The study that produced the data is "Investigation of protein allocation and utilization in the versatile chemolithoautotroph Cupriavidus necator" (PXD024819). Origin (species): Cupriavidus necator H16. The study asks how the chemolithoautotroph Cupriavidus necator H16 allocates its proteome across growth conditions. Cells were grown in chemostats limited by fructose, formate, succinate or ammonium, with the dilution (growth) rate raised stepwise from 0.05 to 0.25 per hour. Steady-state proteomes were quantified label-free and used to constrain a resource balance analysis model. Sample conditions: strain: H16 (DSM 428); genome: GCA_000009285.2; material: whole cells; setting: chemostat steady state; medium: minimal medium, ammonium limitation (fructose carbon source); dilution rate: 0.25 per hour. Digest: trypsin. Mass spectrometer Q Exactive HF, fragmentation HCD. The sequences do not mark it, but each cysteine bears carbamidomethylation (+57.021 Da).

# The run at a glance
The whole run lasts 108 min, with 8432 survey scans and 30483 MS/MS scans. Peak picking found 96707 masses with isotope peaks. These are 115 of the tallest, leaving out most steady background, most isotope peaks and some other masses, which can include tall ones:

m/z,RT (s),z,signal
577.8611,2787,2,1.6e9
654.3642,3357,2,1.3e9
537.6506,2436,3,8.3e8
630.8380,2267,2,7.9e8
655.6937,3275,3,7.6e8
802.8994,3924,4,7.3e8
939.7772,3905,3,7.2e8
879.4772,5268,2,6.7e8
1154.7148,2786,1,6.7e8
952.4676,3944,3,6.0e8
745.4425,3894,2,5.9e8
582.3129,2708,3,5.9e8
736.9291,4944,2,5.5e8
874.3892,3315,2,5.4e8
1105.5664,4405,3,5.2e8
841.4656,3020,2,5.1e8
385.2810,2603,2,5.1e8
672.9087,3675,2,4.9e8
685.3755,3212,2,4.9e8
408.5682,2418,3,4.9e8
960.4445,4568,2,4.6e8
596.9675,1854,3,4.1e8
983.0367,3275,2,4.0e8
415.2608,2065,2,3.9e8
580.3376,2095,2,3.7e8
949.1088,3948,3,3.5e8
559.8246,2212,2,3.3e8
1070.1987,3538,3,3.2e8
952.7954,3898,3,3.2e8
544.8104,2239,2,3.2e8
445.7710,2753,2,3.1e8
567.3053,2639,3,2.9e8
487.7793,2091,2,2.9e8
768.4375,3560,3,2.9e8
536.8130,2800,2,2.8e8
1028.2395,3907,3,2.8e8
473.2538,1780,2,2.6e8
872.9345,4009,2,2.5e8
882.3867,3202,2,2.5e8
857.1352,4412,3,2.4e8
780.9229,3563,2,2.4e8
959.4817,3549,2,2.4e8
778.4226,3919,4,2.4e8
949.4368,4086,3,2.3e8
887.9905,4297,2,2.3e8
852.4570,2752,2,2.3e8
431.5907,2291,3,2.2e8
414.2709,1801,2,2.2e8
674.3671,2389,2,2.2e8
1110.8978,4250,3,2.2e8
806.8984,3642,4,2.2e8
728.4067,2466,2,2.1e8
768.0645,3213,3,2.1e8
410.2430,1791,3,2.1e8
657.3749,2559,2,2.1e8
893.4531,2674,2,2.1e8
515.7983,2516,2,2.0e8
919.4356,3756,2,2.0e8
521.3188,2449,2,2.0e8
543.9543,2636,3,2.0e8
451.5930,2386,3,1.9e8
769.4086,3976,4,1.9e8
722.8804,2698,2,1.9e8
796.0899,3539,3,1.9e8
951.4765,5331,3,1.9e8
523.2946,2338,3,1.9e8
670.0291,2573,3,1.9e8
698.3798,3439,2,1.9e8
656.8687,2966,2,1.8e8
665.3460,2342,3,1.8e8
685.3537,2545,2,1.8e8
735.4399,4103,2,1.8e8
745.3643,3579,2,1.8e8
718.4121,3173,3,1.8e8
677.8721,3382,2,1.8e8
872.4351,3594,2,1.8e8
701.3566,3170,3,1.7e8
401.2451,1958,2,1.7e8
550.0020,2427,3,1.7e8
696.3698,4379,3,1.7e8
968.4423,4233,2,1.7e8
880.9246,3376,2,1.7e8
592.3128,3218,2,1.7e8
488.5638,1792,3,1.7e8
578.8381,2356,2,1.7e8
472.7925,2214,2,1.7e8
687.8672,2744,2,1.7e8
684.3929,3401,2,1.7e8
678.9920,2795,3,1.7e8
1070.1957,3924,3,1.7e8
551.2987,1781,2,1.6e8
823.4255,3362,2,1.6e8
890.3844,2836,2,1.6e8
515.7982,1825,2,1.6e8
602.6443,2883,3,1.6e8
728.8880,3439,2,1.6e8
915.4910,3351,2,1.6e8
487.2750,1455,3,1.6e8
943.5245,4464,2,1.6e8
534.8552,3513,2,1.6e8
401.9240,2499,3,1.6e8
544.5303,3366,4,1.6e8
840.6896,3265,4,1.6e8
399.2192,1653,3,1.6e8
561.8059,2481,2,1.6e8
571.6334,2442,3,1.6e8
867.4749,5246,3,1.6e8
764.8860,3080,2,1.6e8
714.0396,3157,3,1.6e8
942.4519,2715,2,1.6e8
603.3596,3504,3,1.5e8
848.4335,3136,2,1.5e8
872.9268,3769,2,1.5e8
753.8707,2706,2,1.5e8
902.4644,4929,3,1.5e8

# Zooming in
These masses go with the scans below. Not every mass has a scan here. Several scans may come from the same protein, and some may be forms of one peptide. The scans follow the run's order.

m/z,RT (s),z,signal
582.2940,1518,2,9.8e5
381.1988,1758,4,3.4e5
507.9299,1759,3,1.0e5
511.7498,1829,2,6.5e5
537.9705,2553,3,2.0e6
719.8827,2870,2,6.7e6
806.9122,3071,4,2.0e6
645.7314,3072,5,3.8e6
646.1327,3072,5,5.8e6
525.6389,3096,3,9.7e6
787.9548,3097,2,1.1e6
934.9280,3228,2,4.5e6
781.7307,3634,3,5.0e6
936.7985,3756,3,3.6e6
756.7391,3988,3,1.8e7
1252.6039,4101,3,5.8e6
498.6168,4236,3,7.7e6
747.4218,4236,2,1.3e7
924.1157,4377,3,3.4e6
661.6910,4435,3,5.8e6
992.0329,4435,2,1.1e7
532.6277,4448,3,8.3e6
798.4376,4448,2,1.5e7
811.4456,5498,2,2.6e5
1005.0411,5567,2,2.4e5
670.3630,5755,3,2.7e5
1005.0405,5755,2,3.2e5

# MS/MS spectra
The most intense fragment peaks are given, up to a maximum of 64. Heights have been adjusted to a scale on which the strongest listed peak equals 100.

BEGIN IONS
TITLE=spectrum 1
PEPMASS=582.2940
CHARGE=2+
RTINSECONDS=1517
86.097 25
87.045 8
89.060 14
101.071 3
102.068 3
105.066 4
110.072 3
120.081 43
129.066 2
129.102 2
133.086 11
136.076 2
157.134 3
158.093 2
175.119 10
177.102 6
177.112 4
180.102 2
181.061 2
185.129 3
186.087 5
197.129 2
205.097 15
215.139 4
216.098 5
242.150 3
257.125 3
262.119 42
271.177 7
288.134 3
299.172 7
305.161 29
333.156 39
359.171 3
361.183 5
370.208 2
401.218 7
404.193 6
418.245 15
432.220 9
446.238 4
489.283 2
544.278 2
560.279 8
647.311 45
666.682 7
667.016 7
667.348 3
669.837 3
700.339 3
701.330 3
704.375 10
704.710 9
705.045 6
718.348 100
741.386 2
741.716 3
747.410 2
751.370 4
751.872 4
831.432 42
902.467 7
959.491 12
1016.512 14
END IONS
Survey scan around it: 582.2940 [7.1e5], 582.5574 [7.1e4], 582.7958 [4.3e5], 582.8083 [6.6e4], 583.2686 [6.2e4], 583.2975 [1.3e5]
Shortlist:
1) FGGAIASQAGER (0.99)
Annotated peaks:
  718.348 y7+
  647.311 y6+
  120.081 imm F
  831.432 y8+
  262.119 b3+
  333.156 b4+
  305.161 a4+
  86.097 imm L/I
  205.097 b2+
  418.245 a5+
  1016.512 y11+
  959.491 y10+
  175.119 y1+
  432.220 y4+
  560.279 y5+
  299.172 int GGAI
  902.467 y9+
  177.102 a2+
  186.087 int GGA
  361.183 y3+
  216.098 int SQ
  446.238 b5+
  185.129 int AI
  700.339 y7-H2O+
  242.150 int GAI
  157.134 int AI-CO
  101.071 imm Q
  257.125 int QAG
  158.093 y1-NH3+
  129.066 int GA

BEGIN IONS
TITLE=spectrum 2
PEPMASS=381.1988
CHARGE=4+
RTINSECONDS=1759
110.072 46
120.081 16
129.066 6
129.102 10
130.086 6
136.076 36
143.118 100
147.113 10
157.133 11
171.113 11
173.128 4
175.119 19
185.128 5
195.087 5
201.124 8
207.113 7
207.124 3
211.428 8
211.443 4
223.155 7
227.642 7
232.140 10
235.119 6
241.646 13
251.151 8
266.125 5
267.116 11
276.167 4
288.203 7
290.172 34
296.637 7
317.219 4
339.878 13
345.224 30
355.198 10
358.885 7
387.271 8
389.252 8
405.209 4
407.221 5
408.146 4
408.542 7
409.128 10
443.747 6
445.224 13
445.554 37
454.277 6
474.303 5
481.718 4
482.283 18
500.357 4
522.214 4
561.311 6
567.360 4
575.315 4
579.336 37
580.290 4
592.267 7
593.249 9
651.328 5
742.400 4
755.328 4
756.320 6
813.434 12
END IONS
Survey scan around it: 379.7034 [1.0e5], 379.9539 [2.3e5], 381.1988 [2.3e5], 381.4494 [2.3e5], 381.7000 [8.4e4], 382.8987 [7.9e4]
Shortlist:
1) GIQCHIAYPHLGR (0.99)
Annotated peaks:
  143.118 a2+
  110.072 imm H
  579.336 y5+
  136.076 imm Y
  290.172 y5++
  345.224 y3+
  175.119 y1+
  482.283 y4+
  241.646 y4++
  813.434 y7+
  157.133 int IA-CO
  171.113 b2+
  232.140 y2+
  355.198 y9+++
  251.151 int HI
  223.155 int HI-CO
  408.542 y10+++
  235.119 int PH
  185.128 int IA
  407.221 y7++
  742.400 y6+
  207.124 int PH-CO

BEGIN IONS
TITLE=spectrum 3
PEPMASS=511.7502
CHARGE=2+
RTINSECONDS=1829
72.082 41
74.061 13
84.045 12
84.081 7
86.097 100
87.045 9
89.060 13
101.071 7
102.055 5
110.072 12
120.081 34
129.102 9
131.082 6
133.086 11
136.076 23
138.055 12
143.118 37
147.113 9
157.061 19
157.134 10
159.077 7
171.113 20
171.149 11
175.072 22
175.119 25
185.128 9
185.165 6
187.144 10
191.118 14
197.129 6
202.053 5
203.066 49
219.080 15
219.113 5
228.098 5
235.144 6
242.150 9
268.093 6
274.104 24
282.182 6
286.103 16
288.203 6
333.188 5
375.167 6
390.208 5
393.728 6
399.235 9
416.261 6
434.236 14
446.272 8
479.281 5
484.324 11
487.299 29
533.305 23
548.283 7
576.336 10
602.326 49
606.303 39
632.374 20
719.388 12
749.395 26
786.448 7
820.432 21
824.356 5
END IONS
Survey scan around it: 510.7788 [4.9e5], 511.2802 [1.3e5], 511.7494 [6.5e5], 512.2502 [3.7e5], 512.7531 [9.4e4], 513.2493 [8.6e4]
Shortlist:
1) SDAFDAQIR (0.99)
Annotated peaks:
  86.097 imm L/I
  203.066 b2+
  602.326 y5+
  120.081 imm F
  487.299 y4+
  749.395 y6+
  175.119 y1+
  274.104 b3+
  175.072 a2+
  820.432 y7+
  191.118 int AF-CO
  84.045 imm Q-NH3
  399.235 y3-NH3+
  101.071 imm Q
  288.203 y2+
  416.261 y3+
  219.113 int AF
Probable second peptide in the scan: GIAM(ox)VVTGTR, charge 2, m/z 510.78; its peaks: b2+ 171.113, b3+ 242.150, y3+ 333.188, y4+ 434.236, y5+ 533.305, y6+ 632.374

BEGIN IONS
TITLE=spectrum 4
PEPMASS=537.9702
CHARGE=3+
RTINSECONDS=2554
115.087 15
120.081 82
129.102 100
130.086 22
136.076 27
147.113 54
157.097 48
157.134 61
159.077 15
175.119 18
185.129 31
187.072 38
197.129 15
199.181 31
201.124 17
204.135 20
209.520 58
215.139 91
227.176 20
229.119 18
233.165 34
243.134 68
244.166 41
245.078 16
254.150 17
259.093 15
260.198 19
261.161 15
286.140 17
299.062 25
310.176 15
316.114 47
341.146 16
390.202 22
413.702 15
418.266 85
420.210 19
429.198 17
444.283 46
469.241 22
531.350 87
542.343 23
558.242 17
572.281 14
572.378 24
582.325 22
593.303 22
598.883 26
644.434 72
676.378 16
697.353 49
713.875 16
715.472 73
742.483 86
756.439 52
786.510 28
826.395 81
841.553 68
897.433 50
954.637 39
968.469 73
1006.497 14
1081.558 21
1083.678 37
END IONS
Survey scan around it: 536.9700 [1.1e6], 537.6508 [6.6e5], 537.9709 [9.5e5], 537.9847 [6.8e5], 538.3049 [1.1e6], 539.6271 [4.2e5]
Shortlist:
1) KPGADIDEAALIGTLK (0.99)
Annotated peaks:
  129.102 y1-H2O+
  531.350 y5+
  418.266 y4+
  826.395 b8+
  968.469 b10+
  715.472 y7+
  644.434 y6+
  147.113 y1+
  897.433 b9+
  697.353 b7+
  316.114 int DEA
  786.510 y8+
  469.241 b5+
  130.086 y1-NH3+
  582.325 b6+
  1081.558 b11+
  260.198 y2+
  201.124 y4-NH3++
  429.198 int IDEA
  341.146 int PGAD
  413.702 b8++
Probable second peptide in the scan: VGEEIEIVGIKPTVK, charge 3, m/z 537.65; its peaks: b2+ 157.097, b3+ 286.140, y4+ 444.283, y5+ 572.378, y7+ 742.483, y8+ 841.553, y9+ 954.637, y10+ 1083.678

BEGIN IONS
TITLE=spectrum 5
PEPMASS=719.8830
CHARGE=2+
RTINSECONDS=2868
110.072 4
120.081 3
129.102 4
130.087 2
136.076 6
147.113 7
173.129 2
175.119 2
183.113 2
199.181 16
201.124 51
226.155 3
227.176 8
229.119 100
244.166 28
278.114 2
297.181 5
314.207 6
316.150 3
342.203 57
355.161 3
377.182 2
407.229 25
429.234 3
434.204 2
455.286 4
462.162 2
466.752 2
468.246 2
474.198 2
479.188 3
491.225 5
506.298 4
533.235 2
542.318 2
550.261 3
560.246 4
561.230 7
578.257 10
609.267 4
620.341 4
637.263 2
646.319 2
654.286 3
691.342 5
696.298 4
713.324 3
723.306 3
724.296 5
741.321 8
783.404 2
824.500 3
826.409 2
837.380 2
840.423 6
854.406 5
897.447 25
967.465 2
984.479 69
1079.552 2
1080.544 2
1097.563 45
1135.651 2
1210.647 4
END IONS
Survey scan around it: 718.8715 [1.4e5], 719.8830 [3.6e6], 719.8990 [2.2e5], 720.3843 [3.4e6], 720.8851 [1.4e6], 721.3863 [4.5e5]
Shortlist:
1) DLIISGGYNVYPK (0.99)
Annotated peaks:
  229.119 b2+
  984.479 y9+
  342.203 b3+
  201.124 a2+
  1097.563 y10+
  244.166 y2+
  897.447 y8+
  407.229 y3+
  199.181 int LI-CO
  227.176 int LI
  147.113 y1+
  314.207 a3+
  136.076 imm Y
  840.423 y7+
  1210.647 y11+
  455.286 b4+
  129.102 y1-H2O+
  506.298 y4+
  620.341 y5+
  226.155 y2-H2O+
  130.087 y1-NH3+
  377.182 int YNV
  783.404 y6+
  1080.544 y10-NH3+
  542.318 b5+
  1079.552 y10-H2O+
  278.114 int YN
  434.204 int GYNV

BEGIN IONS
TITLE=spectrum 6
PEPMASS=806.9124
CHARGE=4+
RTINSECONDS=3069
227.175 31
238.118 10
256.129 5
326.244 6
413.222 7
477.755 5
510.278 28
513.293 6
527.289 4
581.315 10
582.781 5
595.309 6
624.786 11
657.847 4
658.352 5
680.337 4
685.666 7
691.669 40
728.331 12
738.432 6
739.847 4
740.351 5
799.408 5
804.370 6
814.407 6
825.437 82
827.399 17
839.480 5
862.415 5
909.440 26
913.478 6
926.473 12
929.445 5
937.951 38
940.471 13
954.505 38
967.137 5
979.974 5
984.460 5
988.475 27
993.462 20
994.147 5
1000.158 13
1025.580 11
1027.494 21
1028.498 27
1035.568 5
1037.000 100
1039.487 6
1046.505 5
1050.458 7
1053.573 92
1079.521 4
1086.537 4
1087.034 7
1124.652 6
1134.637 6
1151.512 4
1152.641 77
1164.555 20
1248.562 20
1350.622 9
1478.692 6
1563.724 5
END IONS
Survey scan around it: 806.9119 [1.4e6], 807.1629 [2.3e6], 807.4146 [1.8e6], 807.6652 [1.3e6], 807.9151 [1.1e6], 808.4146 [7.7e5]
Shortlist:
1) LLVFAGHTDVVPTGPLEQWHSDPFAPTHR (0.99)
Annotated peaks:
  1037.000 y18++
  1053.573 b10+
  825.437 y7+
  1152.641 b11+
  691.669 y18+++
  937.951 y16++
  954.505 b9+
  227.175 b2+
  510.278 y4+
  988.475 y17++
  909.440 y15++
  1027.494 y9+
  1164.555 y10+
  1000.158 y27+++
  940.471 y8+
  1025.580 a10+
  581.315 y5+
  238.118 int PTG-H2O
  1350.622 y11+
  1087.034 y19++ 13C
  413.222 y3+
  804.370 y13++
  1124.652 a11+
  1134.637 b11-H2O+
  326.244 b3+
  1478.692 y12+
  595.309 int PTGPLE
  738.432 b7+
  582.781 y10++
  839.480 b8+
  1035.568 b10-H2O+
  967.137 y26+++
  256.129 int PTG
  477.755 b9++
  929.445 y16-NH3++
  740.351 y12++ 13C
  739.847 y12++
  527.289 b10++
  1086.537 y19++

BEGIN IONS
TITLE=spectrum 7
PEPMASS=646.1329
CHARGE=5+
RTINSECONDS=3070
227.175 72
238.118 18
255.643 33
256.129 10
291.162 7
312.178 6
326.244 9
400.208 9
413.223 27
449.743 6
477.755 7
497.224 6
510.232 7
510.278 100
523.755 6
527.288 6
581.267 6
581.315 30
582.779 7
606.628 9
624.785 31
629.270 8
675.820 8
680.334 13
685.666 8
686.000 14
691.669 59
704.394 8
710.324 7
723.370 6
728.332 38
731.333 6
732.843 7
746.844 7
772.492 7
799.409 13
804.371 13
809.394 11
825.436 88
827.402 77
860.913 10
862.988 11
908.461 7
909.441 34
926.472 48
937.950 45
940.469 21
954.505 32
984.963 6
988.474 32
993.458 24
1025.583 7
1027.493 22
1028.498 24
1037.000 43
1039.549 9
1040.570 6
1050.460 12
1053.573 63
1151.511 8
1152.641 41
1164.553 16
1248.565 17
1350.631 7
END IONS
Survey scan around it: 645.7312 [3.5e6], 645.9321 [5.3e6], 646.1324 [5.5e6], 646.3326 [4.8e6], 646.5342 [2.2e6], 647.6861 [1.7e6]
Shortlist:
1) LLVFAGHTDVVPTGPLEQWHSDPFAPTHR with an M+2 precursor (0.99)
Annotated peaks:
  510.278 y4+
  825.436 y7+
  227.175 b2+
  1053.573 b10+
  691.669 y18+++
  937.950 y16++
  1037.000 y18++
  1152.641 b11+
  909.441 y15++
  255.643 y4++
  954.505 b9+
  988.474 y17++
  581.315 y5+
  413.223 y3+
  1028.498 y9+ 13C
  1027.493 y9+
  940.469 y8+
  238.118 int PTG-H2O
  1164.553 y10+
  804.371 y13++
  860.913 y14++
  256.129 int PTG
  606.628 y15+++
  326.244 b3+
  675.820 y11++
  477.755 b9++
  1025.583 a10+
  582.779 y10++
  1350.631 y11+
  291.162 y5++
  731.333 y12-NH3++
  527.288 b10++
  312.178 y2+

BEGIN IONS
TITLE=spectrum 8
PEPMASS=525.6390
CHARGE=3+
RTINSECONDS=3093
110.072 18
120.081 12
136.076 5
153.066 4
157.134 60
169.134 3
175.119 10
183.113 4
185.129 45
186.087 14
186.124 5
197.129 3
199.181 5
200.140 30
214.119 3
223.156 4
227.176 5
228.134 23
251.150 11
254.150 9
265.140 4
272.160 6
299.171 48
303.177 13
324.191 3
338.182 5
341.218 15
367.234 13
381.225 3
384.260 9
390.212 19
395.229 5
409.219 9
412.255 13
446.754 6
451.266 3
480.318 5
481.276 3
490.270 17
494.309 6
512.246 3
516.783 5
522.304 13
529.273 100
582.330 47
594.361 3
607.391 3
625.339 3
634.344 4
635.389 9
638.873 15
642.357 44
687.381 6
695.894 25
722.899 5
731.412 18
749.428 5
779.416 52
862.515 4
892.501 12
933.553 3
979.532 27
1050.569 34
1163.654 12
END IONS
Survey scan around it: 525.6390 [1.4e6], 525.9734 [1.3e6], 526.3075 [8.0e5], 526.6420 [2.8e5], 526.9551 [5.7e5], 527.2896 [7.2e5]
Shortlist:
1) LANLLASLHLPEGAR (0.99)
Annotated peaks:
  529.273 y5+
  157.134 a2+
  779.416 y7+
  299.171 b3+
  582.330 y11++
  185.129 b2+
  642.357 y6+
  1050.569 y10+
  200.140 int NL-CO
  979.532 y9+
  695.894 y13++
  228.134 int NL
  390.212 y7++
  731.412 y14++
  110.072 imm H
  490.270 y9++
  638.873 y12++
  341.218 int NLL
  186.087 int AN
  303.177 y3+
  412.255 b4+
  892.501 y8+
  1163.654 y11+
  251.150 int LH
  175.119 y1+
  409.219 int ASLH
  254.150 int LAS-H2O
  384.260 a4+
  446.754 y8++
  687.381 y13-NH3++
  272.160 int LAS
  338.182 int SLH
  227.176 int LL
  199.181 int LL-CO
  395.229 b4-NH3+
  722.899 y14-NH3++
  516.783 y10-H2O++
  223.156 int LH-CO
  265.140 y5++
  512.246 y5-NH3+
  933.553 b9+
  451.266 int SLHL

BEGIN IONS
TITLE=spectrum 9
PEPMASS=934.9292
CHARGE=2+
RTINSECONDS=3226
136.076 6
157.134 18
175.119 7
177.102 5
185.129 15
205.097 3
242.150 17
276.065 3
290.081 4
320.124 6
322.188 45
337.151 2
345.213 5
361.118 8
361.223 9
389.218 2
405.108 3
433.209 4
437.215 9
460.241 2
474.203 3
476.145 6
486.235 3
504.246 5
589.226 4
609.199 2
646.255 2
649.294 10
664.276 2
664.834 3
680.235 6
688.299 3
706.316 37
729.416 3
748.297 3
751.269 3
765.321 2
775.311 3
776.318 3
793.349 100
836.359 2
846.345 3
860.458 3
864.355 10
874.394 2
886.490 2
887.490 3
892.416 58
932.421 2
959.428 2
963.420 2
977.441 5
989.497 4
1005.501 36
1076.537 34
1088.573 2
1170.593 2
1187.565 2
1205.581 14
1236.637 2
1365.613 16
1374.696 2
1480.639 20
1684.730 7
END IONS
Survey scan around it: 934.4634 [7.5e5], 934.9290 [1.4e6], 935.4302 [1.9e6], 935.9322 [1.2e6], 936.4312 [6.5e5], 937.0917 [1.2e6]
Shortlist:
1) ALGFDCEALVSGPDDFR (0.99)
Annotated peaks:
  793.349 y7+
  892.416 y8+
  322.188 y2+
  706.316 y6+
  1005.501 y9+
  1076.537 y10+
  1480.639 y13+
  157.134 a2+
  242.150 b3+
  1365.613 y12+
  185.129 b2+
  1205.581 y11+
  649.294 y5+
  864.355 b8+
  437.215 y3+
  361.223 a4+
  361.118 int CEA
  175.119 y1+
  1684.730 y15+
  320.124 int GFD
  476.145 int DCEA
  504.246 b5+
  977.441 b9+
  177.102 int GF-CO
  433.209 int LGFD
  290.081 int CE
  775.311 b7-H2O+
  776.318 y7-NH3+
  846.345 b8-H2O+
  205.097 int GF
  405.108 int DCE
  486.235 b5-H2O+
  474.203 int CEAL
  276.065 int DC
  688.299 y6-H2O+
  389.218 b4+
  836.359 a8+
  959.428 b9-H2O+
  664.276 b6+
  1187.565 y11-H2O+

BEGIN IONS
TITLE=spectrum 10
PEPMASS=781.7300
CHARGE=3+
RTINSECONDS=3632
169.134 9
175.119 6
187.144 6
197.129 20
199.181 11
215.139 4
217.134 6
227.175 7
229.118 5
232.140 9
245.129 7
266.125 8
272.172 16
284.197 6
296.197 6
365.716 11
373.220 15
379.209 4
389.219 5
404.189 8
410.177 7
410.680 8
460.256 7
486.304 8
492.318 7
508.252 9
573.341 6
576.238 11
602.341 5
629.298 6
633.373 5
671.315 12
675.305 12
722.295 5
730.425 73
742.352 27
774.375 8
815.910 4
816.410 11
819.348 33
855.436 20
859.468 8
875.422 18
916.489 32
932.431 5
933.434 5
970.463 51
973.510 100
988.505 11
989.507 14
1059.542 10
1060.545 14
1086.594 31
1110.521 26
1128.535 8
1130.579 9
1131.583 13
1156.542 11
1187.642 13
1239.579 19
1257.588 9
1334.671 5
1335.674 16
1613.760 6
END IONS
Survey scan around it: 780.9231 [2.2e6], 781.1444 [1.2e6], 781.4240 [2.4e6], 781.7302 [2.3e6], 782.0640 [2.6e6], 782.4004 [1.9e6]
Shortlist:
1) HQLEYALDWTLGGEPFLTPR (0.99)
Annotated peaks:
  973.510 y9+
  730.425 y6+
  970.463 b8+
  916.489 y8+
  1086.594 y10+
  742.352 b6+
  197.129 int TL-H2O
  855.436 b7+
  1239.579 b10-H2O+
  272.172 y2+
  373.220 y3+
  1187.642 y11+
  671.315 b5+
  365.716 y6++
  1156.542 b9+
  1257.588 b10+
  508.252 b4+
  266.125 b2+
  486.304 y4+
  859.468 y7+
  245.129 int PF
  217.134 int PF-CO
  175.119 y1+
  187.144 int TL-CO
  629.298 b10++
  1613.760 b14+
  229.118 int LD
  633.373 y5+
  379.209 b3+
  215.139 int TL
Probable second peptide in the scan: ILGFAALTVVGDGDGR, charge 2, m/z 780.92; its peaks: b2+ 227.175, y2+ 232.140, b3+ 284.197, y4+ 404.189, b6+ 573.341, y6+ 576.238, y7+ 675.305, y8+ 774.375, y9+ 875.422, y10+ 988.505, y11+ 1059.542, y12+ 1130.579, y14+ 1334.671

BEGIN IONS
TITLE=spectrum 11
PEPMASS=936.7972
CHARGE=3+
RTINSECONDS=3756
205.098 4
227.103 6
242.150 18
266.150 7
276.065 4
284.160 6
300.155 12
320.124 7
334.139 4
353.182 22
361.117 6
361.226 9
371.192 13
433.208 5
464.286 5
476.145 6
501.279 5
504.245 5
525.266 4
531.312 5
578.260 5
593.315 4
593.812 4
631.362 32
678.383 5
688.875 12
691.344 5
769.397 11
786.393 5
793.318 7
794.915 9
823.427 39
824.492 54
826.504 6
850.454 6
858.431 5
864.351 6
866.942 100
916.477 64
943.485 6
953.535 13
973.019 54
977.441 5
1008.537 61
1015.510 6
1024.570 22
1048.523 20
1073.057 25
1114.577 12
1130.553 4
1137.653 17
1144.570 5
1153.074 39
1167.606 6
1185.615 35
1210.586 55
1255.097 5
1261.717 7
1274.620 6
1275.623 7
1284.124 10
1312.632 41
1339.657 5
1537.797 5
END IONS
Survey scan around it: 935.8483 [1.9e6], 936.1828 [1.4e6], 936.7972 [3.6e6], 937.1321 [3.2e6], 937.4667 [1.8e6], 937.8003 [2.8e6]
Relative to scan 9, this peptide measures about 939.53 Da heavier. The peaks in common include scan 9's b3+, b5+, b8+ and b9+. Shifted by that mass: that scan's y2+ to 1261.717 (y10+ here).
Shortlist:
1) ALGFDCEALVSGPDDFRVTNLWAVR (0.99)
Annotated peaks:
  866.942 y15++
  916.477 y16++
  1008.537 y18++
  1210.586 y21++
  973.019 y17++
  1312.632 y23++
  1153.074 y20++
  823.427 y14++
  631.362 y10++
  1073.057 y19++
  242.150 b3+
  688.875 y11++
  1284.124 y22++
  794.915 y13++
  793.318 b7+
  320.124 int GFD
  1261.717 y10+
  361.117 int CEA
  476.145 int DCEA
  864.351 b8+
  977.441 b9+
  858.431 y15-NH3++
  1144.570 y20-NH3++
  504.245 b5+
  433.208 int LGFD
  276.065 int DC
  205.098 int GF
Probable second peptide in the scan: ELGPDKFDIVAPSVSILAEPPVAVVDK, charge 3, m/z 935.85; its peaks: b3+ 300.155, y5+ 531.312, y8+ 824.492, y9+ 953.535, b9+ 1015.510, y10+ 1024.570, b10+ 1114.577, y11+ 1137.653, b11+ 1185.615

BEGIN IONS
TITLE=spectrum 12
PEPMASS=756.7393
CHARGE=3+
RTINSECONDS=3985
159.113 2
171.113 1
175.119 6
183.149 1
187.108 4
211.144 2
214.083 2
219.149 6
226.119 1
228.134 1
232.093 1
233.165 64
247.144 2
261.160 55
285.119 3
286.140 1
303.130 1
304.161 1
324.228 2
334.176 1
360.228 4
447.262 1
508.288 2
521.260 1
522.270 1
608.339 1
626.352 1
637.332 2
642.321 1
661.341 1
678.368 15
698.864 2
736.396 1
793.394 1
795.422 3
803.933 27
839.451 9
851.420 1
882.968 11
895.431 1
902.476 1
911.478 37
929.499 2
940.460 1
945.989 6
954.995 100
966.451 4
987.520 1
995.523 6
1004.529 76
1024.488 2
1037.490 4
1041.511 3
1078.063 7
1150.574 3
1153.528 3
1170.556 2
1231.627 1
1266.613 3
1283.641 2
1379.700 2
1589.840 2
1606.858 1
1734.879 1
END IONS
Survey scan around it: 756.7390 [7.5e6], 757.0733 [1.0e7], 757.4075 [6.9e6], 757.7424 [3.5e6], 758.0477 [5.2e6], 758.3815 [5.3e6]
Shortlist:
1) LFVSGSAPLLLETFDAFRER (0.99)
Annotated peaks:
  954.995 y17++
  1004.529 y18++
  233.165 a2+
  261.160 b2+
  911.478 y16++
  803.933 y13++
  678.368 y5+
  882.968 y15++
  839.451 y14++
  1078.063 y19++
  219.149 int FV-CO
  175.119 y1+
  945.989 y17-H2O++
  995.523 y18-H2O++
  360.228 b3+
  187.108 int VS
  1266.613 y10-NH3+
  1153.528 y9-NH3+
  795.422 y13-NH3++
  1041.511 y8+
  324.228 int PLL
  1024.488 y8-NH3+
  698.864 y11++
  247.144 int FV
  211.144 int PL
  1589.840 y13-NH3+
  159.113 int VS-CO
  1170.556 y9+
  1283.641 y10+
  1379.700 y11-NH3+
  214.083 int SGS-H2O
  1606.858 y13+
  334.176 int FVS
  303.130 int SGSA
  642.321 y10++
  902.476 y16-H2O++
  521.260 y8++
  183.149 int PL-CO
  447.262 b4+
  304.161 y2+
  793.394 y6+
  940.460 y7+
  232.093 int SGS
  661.341 y5-NH3+

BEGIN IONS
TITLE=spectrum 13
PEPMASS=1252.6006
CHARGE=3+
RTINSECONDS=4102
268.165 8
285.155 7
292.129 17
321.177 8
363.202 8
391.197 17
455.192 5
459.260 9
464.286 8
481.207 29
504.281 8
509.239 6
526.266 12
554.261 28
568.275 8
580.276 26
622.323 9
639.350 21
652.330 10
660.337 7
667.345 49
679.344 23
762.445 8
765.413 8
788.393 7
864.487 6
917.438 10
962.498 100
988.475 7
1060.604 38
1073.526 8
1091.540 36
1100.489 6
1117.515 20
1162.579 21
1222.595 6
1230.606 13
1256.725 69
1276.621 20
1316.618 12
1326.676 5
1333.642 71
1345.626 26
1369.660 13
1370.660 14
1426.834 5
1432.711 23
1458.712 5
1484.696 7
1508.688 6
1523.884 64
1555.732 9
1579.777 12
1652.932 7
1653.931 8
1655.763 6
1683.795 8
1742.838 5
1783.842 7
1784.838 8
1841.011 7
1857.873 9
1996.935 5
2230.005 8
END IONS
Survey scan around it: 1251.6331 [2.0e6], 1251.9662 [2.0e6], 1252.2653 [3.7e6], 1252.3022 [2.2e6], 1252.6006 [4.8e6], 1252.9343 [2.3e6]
Shortlist:
1) AGYVYLPLNTAYQ(deam)EAEIDYFVGNAEPSVVVCSSK with an M+1 precursor (0.65)
2) AGYVYLPLN(deam)TAYQEAEIDYFVGNAEPSVVVCSSK with an M+1 precursor (0.20)
3) none of these (0.15)
Annotated peaks under the best match:
  962.498 y9+
  1333.642 y13+
  667.345 b6+
  1091.540 y10+
  481.207 y4+
  554.261 b5+
  580.276 y5+
  1432.711 y14+
  679.344 y6+
  639.350 a6+
  1162.579 y11+
  1276.621 y12+
  292.129 b3+
  391.197 b4+
  1579.777 y15+
  526.266 a5+
  1316.618 y13-NH3+
  1857.873 y17+
  1784.838 b16+
  1073.526 y10-H2O+
  363.202 a4+
  321.177 y3+
  660.337 int PLNTAY
  1742.838 y16+
  1326.676 b12+

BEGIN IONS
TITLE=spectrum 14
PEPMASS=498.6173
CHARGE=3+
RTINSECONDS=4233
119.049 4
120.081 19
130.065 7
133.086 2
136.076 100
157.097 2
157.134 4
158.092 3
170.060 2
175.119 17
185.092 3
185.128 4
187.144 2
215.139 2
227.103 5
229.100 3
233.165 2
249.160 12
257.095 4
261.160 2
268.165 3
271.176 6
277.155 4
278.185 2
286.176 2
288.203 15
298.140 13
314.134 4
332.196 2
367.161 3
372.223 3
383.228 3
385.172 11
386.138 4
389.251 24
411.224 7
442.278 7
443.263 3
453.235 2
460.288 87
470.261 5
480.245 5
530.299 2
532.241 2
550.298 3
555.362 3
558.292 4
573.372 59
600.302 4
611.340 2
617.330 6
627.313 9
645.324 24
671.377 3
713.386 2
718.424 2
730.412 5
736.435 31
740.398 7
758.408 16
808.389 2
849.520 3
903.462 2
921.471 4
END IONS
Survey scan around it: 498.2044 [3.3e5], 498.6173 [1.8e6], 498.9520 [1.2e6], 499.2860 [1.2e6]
Shortlist:
1) SPEALFLYLATLR (0.99)
Annotated peaks:
  136.076 imm Y
  460.288 y4+
  573.372 y5+
  736.435 y6+
  389.251 y3+
  645.324 b6+
  120.081 imm F
  175.119 y1+
  758.408 b7+
  288.203 y2+
  298.140 int PEA
  249.160 int LY-CO
  385.172 b4+
  627.313 b6-H2O+
  411.224 int PEAL
  442.278 y4-H2O+
  740.398 b7-H2O+
  617.330 a6+
  271.176 y2-NH3+
  227.103 int PE
  480.245 b5-H2O+
  730.412 a7+
  921.471 b8+
  277.155 int LY
  558.292 int PEALF
  185.128 int AL
  314.134 b3+
  157.134 int AL-CO
  185.092 b2+
  555.362 y5-H2O+
  849.520 y7+
  158.092 y1-NH3+
  671.377 int PEALFL
  443.263 y4-NH3+
  367.161 b4-H2O+
  372.223 y3-NH3+
  268.165 int LAT-H2O
  903.462 b8-H2O+
  215.139 int TL
  261.160 int LF
  332.196 int ALF
  233.165 int LF-CO
  187.144 int TL-CO
  157.097 a2+
  278.185 y5-H2O++
  718.424 y6-H2O+
  286.176 int LAT

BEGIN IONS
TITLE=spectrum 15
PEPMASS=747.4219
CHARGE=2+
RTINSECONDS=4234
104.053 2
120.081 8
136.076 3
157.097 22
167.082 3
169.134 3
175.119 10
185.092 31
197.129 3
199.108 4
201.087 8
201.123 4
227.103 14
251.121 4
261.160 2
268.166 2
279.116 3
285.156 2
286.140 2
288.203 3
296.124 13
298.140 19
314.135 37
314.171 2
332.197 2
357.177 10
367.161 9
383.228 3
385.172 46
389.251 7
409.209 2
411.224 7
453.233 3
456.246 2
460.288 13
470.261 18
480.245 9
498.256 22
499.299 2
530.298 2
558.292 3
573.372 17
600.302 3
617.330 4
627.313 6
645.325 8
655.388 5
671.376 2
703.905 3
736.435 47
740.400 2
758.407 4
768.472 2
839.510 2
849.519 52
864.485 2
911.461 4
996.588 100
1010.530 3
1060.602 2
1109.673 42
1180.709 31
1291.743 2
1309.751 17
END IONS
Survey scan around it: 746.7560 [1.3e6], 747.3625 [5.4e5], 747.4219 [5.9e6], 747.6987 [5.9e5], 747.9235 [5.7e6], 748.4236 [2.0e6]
The same neutral mass as scan 14, at another charge and at about the same time. Recurring here: that scan's b7+, y1+, y2+, y3+, y4+, y5+, y6+ and y7+.
Shortlist:
1) SPEALFLYLATLR (0.99)
Annotated peaks:
  996.588 y8+
  849.519 y7+
  736.435 y6+
  385.172 b4+
  1109.673 y9+
  314.135 b3+
  1180.709 y10+
  185.092 b2+
  498.256 b5+
  157.097 a2+
  298.140 int PEA
  470.261 a5+
  573.372 y5+
  1309.751 y11+
  227.103 int PE
  460.288 y4+
  296.124 b3-H2O+
  357.177 a4+
  175.119 y1+
  367.161 b4-H2O+
  480.245 b5-H2O+
  201.087 int EA
  120.081 imm F
  645.325 b6+
  389.251 y3+
  411.224 int PEAL
  627.313 b6-H2O+
  199.108 int PE-CO
  617.330 a6+
  758.407 b7+
  288.203 y2+
  558.292 int PEALF
  703.905 y12++
  136.076 imm Y
  167.082 b2-H2O+
  286.140 a3+
  314.171 int EAL
  332.197 int ALF
  740.400 b7-H2O+
  261.160 int LF
  1291.743 y11-H2O+
  671.376 int PEALFL

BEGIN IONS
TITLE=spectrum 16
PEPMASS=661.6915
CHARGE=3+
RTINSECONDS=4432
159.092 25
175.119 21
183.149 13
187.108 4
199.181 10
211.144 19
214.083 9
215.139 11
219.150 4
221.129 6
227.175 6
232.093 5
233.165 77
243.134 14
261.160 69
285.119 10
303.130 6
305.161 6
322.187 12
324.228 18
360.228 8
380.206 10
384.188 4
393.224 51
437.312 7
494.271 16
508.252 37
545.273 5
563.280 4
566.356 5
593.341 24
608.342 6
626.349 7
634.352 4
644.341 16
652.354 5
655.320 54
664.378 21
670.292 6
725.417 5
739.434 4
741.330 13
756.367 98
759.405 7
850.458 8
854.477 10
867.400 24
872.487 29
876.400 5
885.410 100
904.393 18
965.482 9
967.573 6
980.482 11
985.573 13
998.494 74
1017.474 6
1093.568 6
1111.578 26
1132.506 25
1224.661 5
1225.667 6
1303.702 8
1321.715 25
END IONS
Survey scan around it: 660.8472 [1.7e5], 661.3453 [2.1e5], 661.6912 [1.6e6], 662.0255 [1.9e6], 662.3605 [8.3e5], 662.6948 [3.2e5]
Compared with scan 12, the neutral mass is about 285.14 Da lighter. Shared peaks include scan 12's b2+, b3+ and y1+. Shifted by that mass: that scan's y5+ to 393.224 (y3+ here), y6+ to 508.252 (y4+ here), y7+ to 655.320 (y5+ here), y8+ to 756.367 (y6+ here), y9+ to 885.410 (y7+ here).
Shortlist:
1) LFVSGSAPLLLETFDAFR (0.99)
Annotated peaks:
  885.410 y7+
  756.367 y6+
  233.165 a2+
  998.494 y8+
  261.160 b2+
  655.320 y5+
  393.224 y3+
  508.252 y4+
  872.487 b9+
  1111.578 y9+
  1321.715 y11+
  867.400 y7-H2O+
  175.119 y1+
  211.144 int PL
  324.228 int PLL
  644.341 b7-H2O+
  243.134 int LE
  183.149 int PL-CO
  985.573 b10+
  322.187 y2+
  980.482 y8-H2O+
  215.139 int LE-CO
  854.477 b9-H2O+
  199.181 int LL-CO
  214.083 int SGS-H2O
  1303.702 y11-H2O+
  360.228 b3+
  759.405 b8+
  437.312 int PLLL
  1093.568 y9-H2O+
  305.161 y2-NH3+
  227.175 int LL
  1225.667 y10+ 13C
  303.130 int SGSA
  1224.661 y10+
  652.354 y11-H2O++
  566.356 int PLLLE
  232.093 int SGS
  187.108 int VS

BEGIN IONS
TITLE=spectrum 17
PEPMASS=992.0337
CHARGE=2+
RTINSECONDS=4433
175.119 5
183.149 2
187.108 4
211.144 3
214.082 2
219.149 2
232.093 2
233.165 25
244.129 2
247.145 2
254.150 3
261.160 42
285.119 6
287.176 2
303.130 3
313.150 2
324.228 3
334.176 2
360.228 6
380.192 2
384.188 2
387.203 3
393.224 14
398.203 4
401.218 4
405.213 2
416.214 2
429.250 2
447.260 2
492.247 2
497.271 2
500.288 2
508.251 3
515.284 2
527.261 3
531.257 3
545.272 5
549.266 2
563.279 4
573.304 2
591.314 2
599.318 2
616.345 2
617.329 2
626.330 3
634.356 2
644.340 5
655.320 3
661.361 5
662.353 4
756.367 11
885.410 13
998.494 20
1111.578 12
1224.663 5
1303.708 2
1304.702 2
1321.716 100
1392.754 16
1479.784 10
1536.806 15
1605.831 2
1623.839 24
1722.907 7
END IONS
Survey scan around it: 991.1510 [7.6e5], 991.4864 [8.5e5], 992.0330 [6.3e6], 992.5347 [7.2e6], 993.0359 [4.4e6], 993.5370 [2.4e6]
The same neutral mass as scan 16, in a different charge state and at about the same time. The peaks in common include that scan's y4+, y5+, y6+, y7+, y8+, y9+, y10+ and y11+.
Shortlist:
1) LFVSGSAPLLLETFDAFR (0.99)
Annotated peaks:
  1321.716 y11+
  261.160 b2+
  233.165 a2+
  1623.839 y15+
  998.494 y8+
  1392.754 y12+
  1536.806 y14+
  393.224 y3+
  885.410 y7+
  1111.578 y9+
  756.367 y6+
  1479.784 y13+
  1722.907 y16+
  360.228 b3+
  661.361 y11++
  644.340 b7-H2O+
  175.119 y1+
  1224.663 y10+
  662.353 b7+
  187.108 int VS
  211.144 int PL
  655.320 y5+
  324.228 int PLL
  303.130 int SGSA
  508.251 y4+
  447.260 b4+
  183.149 int PL-CO
  214.082 int SGS-H2O
  1304.702 y11-H2O+ 13C
  1605.831 y15-H2O+
  219.149 int FV-CO
  634.356 a7+
  573.304 b6-H2O+
  429.250 b4-H2O+
  244.129 int VSG
  247.145 int FV
  1303.708 y11-H2O+
  232.093 int SGS
  591.314 b6+
  334.176 int FVS
  313.150 int GSAP

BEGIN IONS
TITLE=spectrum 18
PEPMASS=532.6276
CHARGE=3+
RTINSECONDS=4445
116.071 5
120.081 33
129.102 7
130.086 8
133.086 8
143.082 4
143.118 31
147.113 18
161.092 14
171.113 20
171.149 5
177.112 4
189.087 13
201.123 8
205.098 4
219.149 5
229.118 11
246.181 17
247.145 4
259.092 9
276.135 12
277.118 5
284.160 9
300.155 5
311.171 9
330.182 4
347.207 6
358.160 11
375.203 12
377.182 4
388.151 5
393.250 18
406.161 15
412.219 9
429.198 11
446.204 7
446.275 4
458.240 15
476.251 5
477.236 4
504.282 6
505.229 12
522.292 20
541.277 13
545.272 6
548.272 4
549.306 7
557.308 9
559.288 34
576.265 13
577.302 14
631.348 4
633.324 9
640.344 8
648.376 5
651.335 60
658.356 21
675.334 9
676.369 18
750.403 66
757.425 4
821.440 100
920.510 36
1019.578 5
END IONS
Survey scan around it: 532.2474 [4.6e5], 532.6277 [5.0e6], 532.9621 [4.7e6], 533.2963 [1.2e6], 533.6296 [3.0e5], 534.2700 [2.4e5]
Shortlist:
1) TSIAGFVVAVEEFVK (0.99)
Annotated peaks:
  821.440 y7+
  750.403 y6+
  651.335 y5+
  920.510 y8+
  559.288 b6-H2O+
  120.081 imm F
  143.118 int VA-CO
  658.356 b7-H2O+
  171.113 int VA
  522.292 y4+
  676.369 b7+
  393.250 y3+
  147.113 y1+
  246.181 y2+
  406.161 int EEF
  577.302 b6+
  161.092 a2+
  189.087 b2+
  375.203 int AGFV
  505.229 int VEEF
  276.135 int AGF
  358.160 int VEE
  429.198 int AVEE
  229.118 int VE
  284.160 b3-H2O+
  633.324 y5-H2O+
  412.219 b5-H2O+
  259.092 int EE
  201.123 int SI
  130.086 y1-NH3+
  129.102 y1-H2O+
  549.306 a6+
  504.282 y4-H2O+
  388.151 int EEF-H2O
  648.376 a7+
  300.155 int AVE
  1019.578 y9+
  219.149 int FV-CO
  277.118 int EF
  757.425 b8-H2O+
  205.098 int GF
  247.145 int FV

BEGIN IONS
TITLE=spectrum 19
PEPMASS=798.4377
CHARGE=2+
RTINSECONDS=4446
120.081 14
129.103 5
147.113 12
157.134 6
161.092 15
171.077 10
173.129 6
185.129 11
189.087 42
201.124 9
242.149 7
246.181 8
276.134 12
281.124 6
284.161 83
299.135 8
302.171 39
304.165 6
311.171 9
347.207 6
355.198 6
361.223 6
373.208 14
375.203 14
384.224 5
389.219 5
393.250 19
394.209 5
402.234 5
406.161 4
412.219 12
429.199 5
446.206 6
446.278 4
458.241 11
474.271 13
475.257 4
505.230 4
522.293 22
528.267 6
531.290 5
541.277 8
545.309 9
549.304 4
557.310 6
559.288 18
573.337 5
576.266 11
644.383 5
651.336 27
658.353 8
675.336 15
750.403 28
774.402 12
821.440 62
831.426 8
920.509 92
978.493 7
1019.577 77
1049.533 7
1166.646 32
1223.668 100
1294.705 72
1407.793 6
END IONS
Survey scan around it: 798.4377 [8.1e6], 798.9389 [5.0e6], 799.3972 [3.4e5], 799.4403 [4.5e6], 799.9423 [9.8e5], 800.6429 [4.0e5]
Same neutral mass as scan 18, at another charge and at about the same time. Shared peaks include that scan's y2+, y3+, y4+, y5+, y6+, y7+, y8+ and y9+.
Shortlist:
1) TSIAGFVVAVEEFVK (0.99)
Annotated peaks:
  1223.668 y11+
  920.509 y8+
  284.161 b3-H2O+
  1019.577 y9+
  1294.705 y12+
  821.440 y7+
  189.087 b2+
  302.171 b3+
  1166.646 y10+
  750.403 y6+
  651.336 y5+
  522.293 y4+
  393.250 y3+
  559.288 b6-H2O+
  161.092 a2+
  373.208 b4+
  120.081 imm F
  375.203 int AGFV
  276.134 int AGF
  412.219 b5-H2O+
  147.113 y1+
  185.129 int IA
  171.077 b2-H2O+
  201.124 int SI
  658.353 b7-H2O+
  246.181 y2+
  242.149 int IAG
  304.165 int GFV
  355.198 b4-H2O+
  157.134 int IA-CO
  1407.793 y13+
  173.129 int SI-CO
  429.199 int AVEE
  129.103 y1-H2O+
  389.219 int IAGF
  505.230 int VEEF
  406.161 int EEF

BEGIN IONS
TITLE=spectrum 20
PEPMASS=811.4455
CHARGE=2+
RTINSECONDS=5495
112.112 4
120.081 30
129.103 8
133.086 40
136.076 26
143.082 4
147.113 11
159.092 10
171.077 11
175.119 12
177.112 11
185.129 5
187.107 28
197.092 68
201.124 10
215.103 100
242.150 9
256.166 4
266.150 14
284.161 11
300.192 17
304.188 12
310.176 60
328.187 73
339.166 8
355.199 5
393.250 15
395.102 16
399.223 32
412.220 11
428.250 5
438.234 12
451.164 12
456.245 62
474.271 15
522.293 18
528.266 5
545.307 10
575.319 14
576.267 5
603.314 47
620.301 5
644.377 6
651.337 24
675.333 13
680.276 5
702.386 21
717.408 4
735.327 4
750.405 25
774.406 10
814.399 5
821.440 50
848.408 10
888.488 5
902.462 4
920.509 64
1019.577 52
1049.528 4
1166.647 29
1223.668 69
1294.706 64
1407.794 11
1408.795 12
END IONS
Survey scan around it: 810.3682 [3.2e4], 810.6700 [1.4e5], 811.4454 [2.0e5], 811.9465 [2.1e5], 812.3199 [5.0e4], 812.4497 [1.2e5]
Compared with scan 18, this peptide measures about 26.02 Da heavier. Recurring here: scan 18's y1+, y3+, y4+, y5+, y6+, y7+, y8+ and y9+. Shifted by that mass: scan 18's b2+ to 215.103, b6+ to 603.314, b7+ to 702.386.
Shortlist:
1) (+26)-TSIAGFVVAVEEFVK (0.90)
Annotated peaks:
  215.103 b2+
  328.187 b3+
  1223.668 y11+
  197.092 b2-H2O+
  1294.706 y12+
  920.509 y8+
  456.245 b5+
  310.176 b3-H2O+
  1019.577 y9+
  821.440 y7+
  603.314 b6+
  399.223 b4+
  120.081 imm F
  1166.647 y10+
  187.107 a2+
  750.405 y6+
  651.337 y5+
  702.386 b7+
  522.293 y4+
  300.192 a3+
  393.250 y3+
  575.319 y10-NH3++
  1408.795 y13+ 13C
  438.234 b5-H2O+
  147.113 y1+
  1407.794 y13+
  201.124 int SI
  242.150 int IAG
  129.103 y1-H2O+
  428.250 a5+
  185.129 int IA

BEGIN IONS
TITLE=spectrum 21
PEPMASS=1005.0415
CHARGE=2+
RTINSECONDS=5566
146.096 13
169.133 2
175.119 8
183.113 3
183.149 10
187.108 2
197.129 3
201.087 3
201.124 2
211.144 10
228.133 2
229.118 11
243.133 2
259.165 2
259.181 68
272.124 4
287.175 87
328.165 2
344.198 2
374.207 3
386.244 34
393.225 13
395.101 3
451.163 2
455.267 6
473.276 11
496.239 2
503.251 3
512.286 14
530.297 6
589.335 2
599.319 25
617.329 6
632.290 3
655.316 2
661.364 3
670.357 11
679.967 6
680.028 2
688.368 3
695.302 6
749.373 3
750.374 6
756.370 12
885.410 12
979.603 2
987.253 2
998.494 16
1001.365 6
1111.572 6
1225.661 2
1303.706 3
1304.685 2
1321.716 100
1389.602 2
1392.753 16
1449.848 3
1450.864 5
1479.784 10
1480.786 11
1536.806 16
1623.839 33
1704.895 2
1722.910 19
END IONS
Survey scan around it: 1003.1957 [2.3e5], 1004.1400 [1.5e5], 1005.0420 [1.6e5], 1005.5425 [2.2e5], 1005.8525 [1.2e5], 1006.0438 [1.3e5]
Relative to scan 17, this peptide measures about 26.02 Da heavier. The peaks in common include scan 17's y9+, y11+, y11++, y12+, y13+, y14+, y15+ and y16+. Moved by the same mass: scan 17's b2+ to 287.175, b3+ to 386.244, b4+ to 473.276, b6+ to 617.329, b7+ to 688.368.
Shortlist:
1) (+26)-LFVSGSAPLLLETFDAFR (0.80)
2) none of these (0.20)
Annotated peaks:
  1321.716 y11+
  287.175 b2+
  259.181 a2+
  386.244 b3+
  1623.839 y15+
  599.319 b6-H2O+
  1722.910 y16+
  1392.753 y12+
  998.494 y8+
  1536.806 y14+
  512.286 b5-H2O+
  393.225 y3+
  756.370 y6+
  885.410 y7+
  670.357 b7-H2O+
  473.276 b4+
  1480.786 y13+ 13C
  211.144 int PL
  183.149 int PL-CO
  1479.784 y13+
  175.119 y1+
  530.297 b5+
  1111.572 y9+
  617.329 b6+
  455.267 b4-H2O+
  1303.706 y11-H2O+
  688.368 b7+
  661.364 y11++
  655.316 y5+
  1704.895 y16-H2O+
  589.335 a6+
  187.108 int VS
  1304.685 y11-NH3+
  243.133 int LE

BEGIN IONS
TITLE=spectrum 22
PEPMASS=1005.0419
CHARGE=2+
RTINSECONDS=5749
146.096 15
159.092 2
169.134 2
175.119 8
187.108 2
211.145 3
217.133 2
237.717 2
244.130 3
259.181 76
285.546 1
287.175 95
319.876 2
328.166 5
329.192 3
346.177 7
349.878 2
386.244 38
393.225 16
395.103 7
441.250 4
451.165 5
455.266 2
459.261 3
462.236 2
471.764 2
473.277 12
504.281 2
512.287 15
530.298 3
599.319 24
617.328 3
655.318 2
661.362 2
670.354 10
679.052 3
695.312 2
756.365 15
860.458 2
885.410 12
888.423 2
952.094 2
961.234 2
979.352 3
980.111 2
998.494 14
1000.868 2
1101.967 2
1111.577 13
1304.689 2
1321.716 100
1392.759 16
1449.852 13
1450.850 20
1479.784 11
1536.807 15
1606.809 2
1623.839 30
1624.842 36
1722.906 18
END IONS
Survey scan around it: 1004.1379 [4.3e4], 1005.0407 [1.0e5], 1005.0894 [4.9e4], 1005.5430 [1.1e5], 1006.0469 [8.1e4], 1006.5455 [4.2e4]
Compared with scan 17, the neutral mass is about 26.02 Da heavier. Shared peaks include scan 17's y9+, y11+, y11++, y12+, y13+, y14+, y15+ and y16+. Moved by the same mass: scan 17's b2+ to 287.175, b3+ to 386.244, b4+ to 473.277, b6+ to 617.328.
Shortlist:
1) (+26)-LFVSGSAPLLLETFDAFR (0.85)
2) none of these (0.15)
Annotated peaks:
  1321.716 y11+
  287.175 b2+
  259.181 a2+
  386.244 b3+
  1624.842 y15+ 13C
  1623.839 y15+
  599.319 b6-H2O+
  1722.906 y16+
  393.225 y3+
  1392.759 y12+
  756.365 y6+
  1536.807 y14+
  512.287 b5-H2O+
  998.494 y8+
  1111.577 y9+
  473.277 b4+
  885.410 y7+
  1479.784 y13+
  670.354 b7-H2O+
  175.119 y1+
  211.145 int PL
  530.298 b5+
  617.328 b6+
  244.130 int VSG
  1304.689 y11-NH3+
  655.318 y5+
  1606.809 y15-NH3+
  455.266 b4-H2O+
  187.108 int VS
  661.362 y11++

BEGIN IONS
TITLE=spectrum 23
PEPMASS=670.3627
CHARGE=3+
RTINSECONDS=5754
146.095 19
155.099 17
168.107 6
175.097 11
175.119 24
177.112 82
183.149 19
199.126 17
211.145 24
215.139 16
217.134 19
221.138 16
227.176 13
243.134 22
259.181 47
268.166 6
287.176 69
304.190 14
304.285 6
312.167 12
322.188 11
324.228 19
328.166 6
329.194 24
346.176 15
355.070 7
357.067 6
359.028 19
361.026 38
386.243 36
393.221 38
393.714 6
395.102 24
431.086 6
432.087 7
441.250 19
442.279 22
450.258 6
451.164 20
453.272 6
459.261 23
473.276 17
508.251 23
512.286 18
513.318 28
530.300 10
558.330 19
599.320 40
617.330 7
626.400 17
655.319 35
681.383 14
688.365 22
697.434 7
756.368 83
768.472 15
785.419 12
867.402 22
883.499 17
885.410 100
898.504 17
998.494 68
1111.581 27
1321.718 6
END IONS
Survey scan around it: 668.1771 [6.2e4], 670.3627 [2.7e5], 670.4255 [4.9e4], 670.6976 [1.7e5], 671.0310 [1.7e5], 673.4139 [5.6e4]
Same neutral mass as scan 22, in a different charge state and at about the same time. The peaks in common include scan 22's y1+, y3+, y5+, y6+, y7+, y8+, y9+ and y11+.
Shortlist:
1) (+26)-LFVSGSAPLLLETFDAFR (0.90)
Annotated peaks:
  885.410 y7+
  756.368 y6+
  287.176 b2+
  998.494 y8+
  259.181 a2+
  599.320 b6-H2O+
  393.221 y3+
  386.243 b3+
  655.319 y5+
  1111.581 y9+
  211.145 int PL
  175.119 y1+
  508.251 y4+
  243.134 int LE
  867.402 y7-H2O+
  688.365 b7+
  183.149 int PL-CO
  324.228 int PLL
  512.286 b5-H2O+
  898.504 b9+
  473.276 b4+
  215.139 int LE-CO
  227.176 int LL
  785.419 b8+
  322.188 y2+
  530.300 b5+
  617.330 b6+
  328.166 y5++
  1321.718 y11+

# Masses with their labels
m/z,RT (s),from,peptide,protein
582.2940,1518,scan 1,FGGAIASQAGER,Acyl-CoA synthetase (Q0K7G7)
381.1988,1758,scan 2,GIQCHIAYPHLGR,dapE
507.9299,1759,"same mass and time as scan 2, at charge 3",GIQCHIAYPHLGR,dapE
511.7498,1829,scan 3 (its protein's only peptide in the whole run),SDAFDAQIR,DUF924 domain-containing protein (Q0KCV5) (rests on one peptide)
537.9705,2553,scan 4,KPGADIDEAALIGTLK,Acyl-CoA synthetase (Q0K7G7)
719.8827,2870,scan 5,DLIISGGYNVYPK,Acyl-CoA synthetase (Q0K7G7)
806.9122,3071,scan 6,LLVFAGHTDVVPTGPLEQWHSDPFAPTHR,dapE
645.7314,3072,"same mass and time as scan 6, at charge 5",LLVFAGHTDVVPTGPLEQWHSDPFAPTHR,dapE
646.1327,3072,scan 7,LLVFAGHTDVVPTGPLEQWHSDPFAPTHR with an M+2 precursor,dapE
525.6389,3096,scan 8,LANLLASLHLPEGAR,Acyl-CoA synthetase (Q0K7G7)
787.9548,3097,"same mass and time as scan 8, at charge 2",LANLLASLHLPEGAR,Acyl-CoA synthetase (Q0K7G7)
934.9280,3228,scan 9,ALGFDCEALVSGPDDFR,dapE
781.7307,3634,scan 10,HQLEYALDWTLGGEPFLTPR,dapE
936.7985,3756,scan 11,ALGFDCEALVSGPDDFRVTNLWAVR,dapE
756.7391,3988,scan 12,LFVSGSAPLLLETFDAFRER,Acyl-CoA synthetase (Q0K7G7)
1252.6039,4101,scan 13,AGYVYLPLNTAYQ(deam)EAEIDYFVGNAEPSVVVCSSK with an M+1 precursor (uncertain),Acyl-CoA synthetase (Q0K7G7)
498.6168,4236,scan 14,SPEALFLYLATLR,Acyl-CoA synthetase (Q0K7G7)
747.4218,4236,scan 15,SPEALFLYLATLR,Acyl-CoA synthetase (Q0K7G7)
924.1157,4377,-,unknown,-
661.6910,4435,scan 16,LFVSGSAPLLLETFDAFR,Acyl-CoA synthetase (Q0K7G7)
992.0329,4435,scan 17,LFVSGSAPLLLETFDAFR,Acyl-CoA synthetase (Q0K7G7)
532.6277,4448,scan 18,TSIAGFVVAVEEFVK,dapE
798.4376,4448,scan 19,TSIAGFVVAVEEFVK,dapE
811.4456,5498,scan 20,(+26)-TSIAGFVVAVEEFVK,dapE
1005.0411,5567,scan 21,(+26)-LFVSGSAPLLLETFDAFR (uncertain),"Acyl-CoA synthetase (Q0K7G7), if the peptide is right"
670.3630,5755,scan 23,(+26)-LFVSGSAPLLLETFDAFR,Acyl-CoA synthetase (Q0K7G7)
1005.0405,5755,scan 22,(+26)-LFVSGSAPLLLETFDAFR,Acyl-CoA synthetase (Q0K7G7)

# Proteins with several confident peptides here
- Scans 1, 4, 5, 8, 12, 13, 14, 15, 16, 17, 22 and 23: 8 peptides of Acyl-CoA synthetase (H16_A2978, Q0K7G7). These scans cover residues 86-100, 108-154, 318-337, 434-445, 460-472 and 508-523 of its 561 residues. Scan 21 may belong here too.
- Scans 2, 6, 7, 9, 10, 11, 18, 19 and 20: 6 peptides of Succinyl-diaminopimelate desuccinylase (dapE, Q0KA02). These scans cover residues 34-58, 68-96, 110-124, 197-209 and 286-305 of its 383 residues.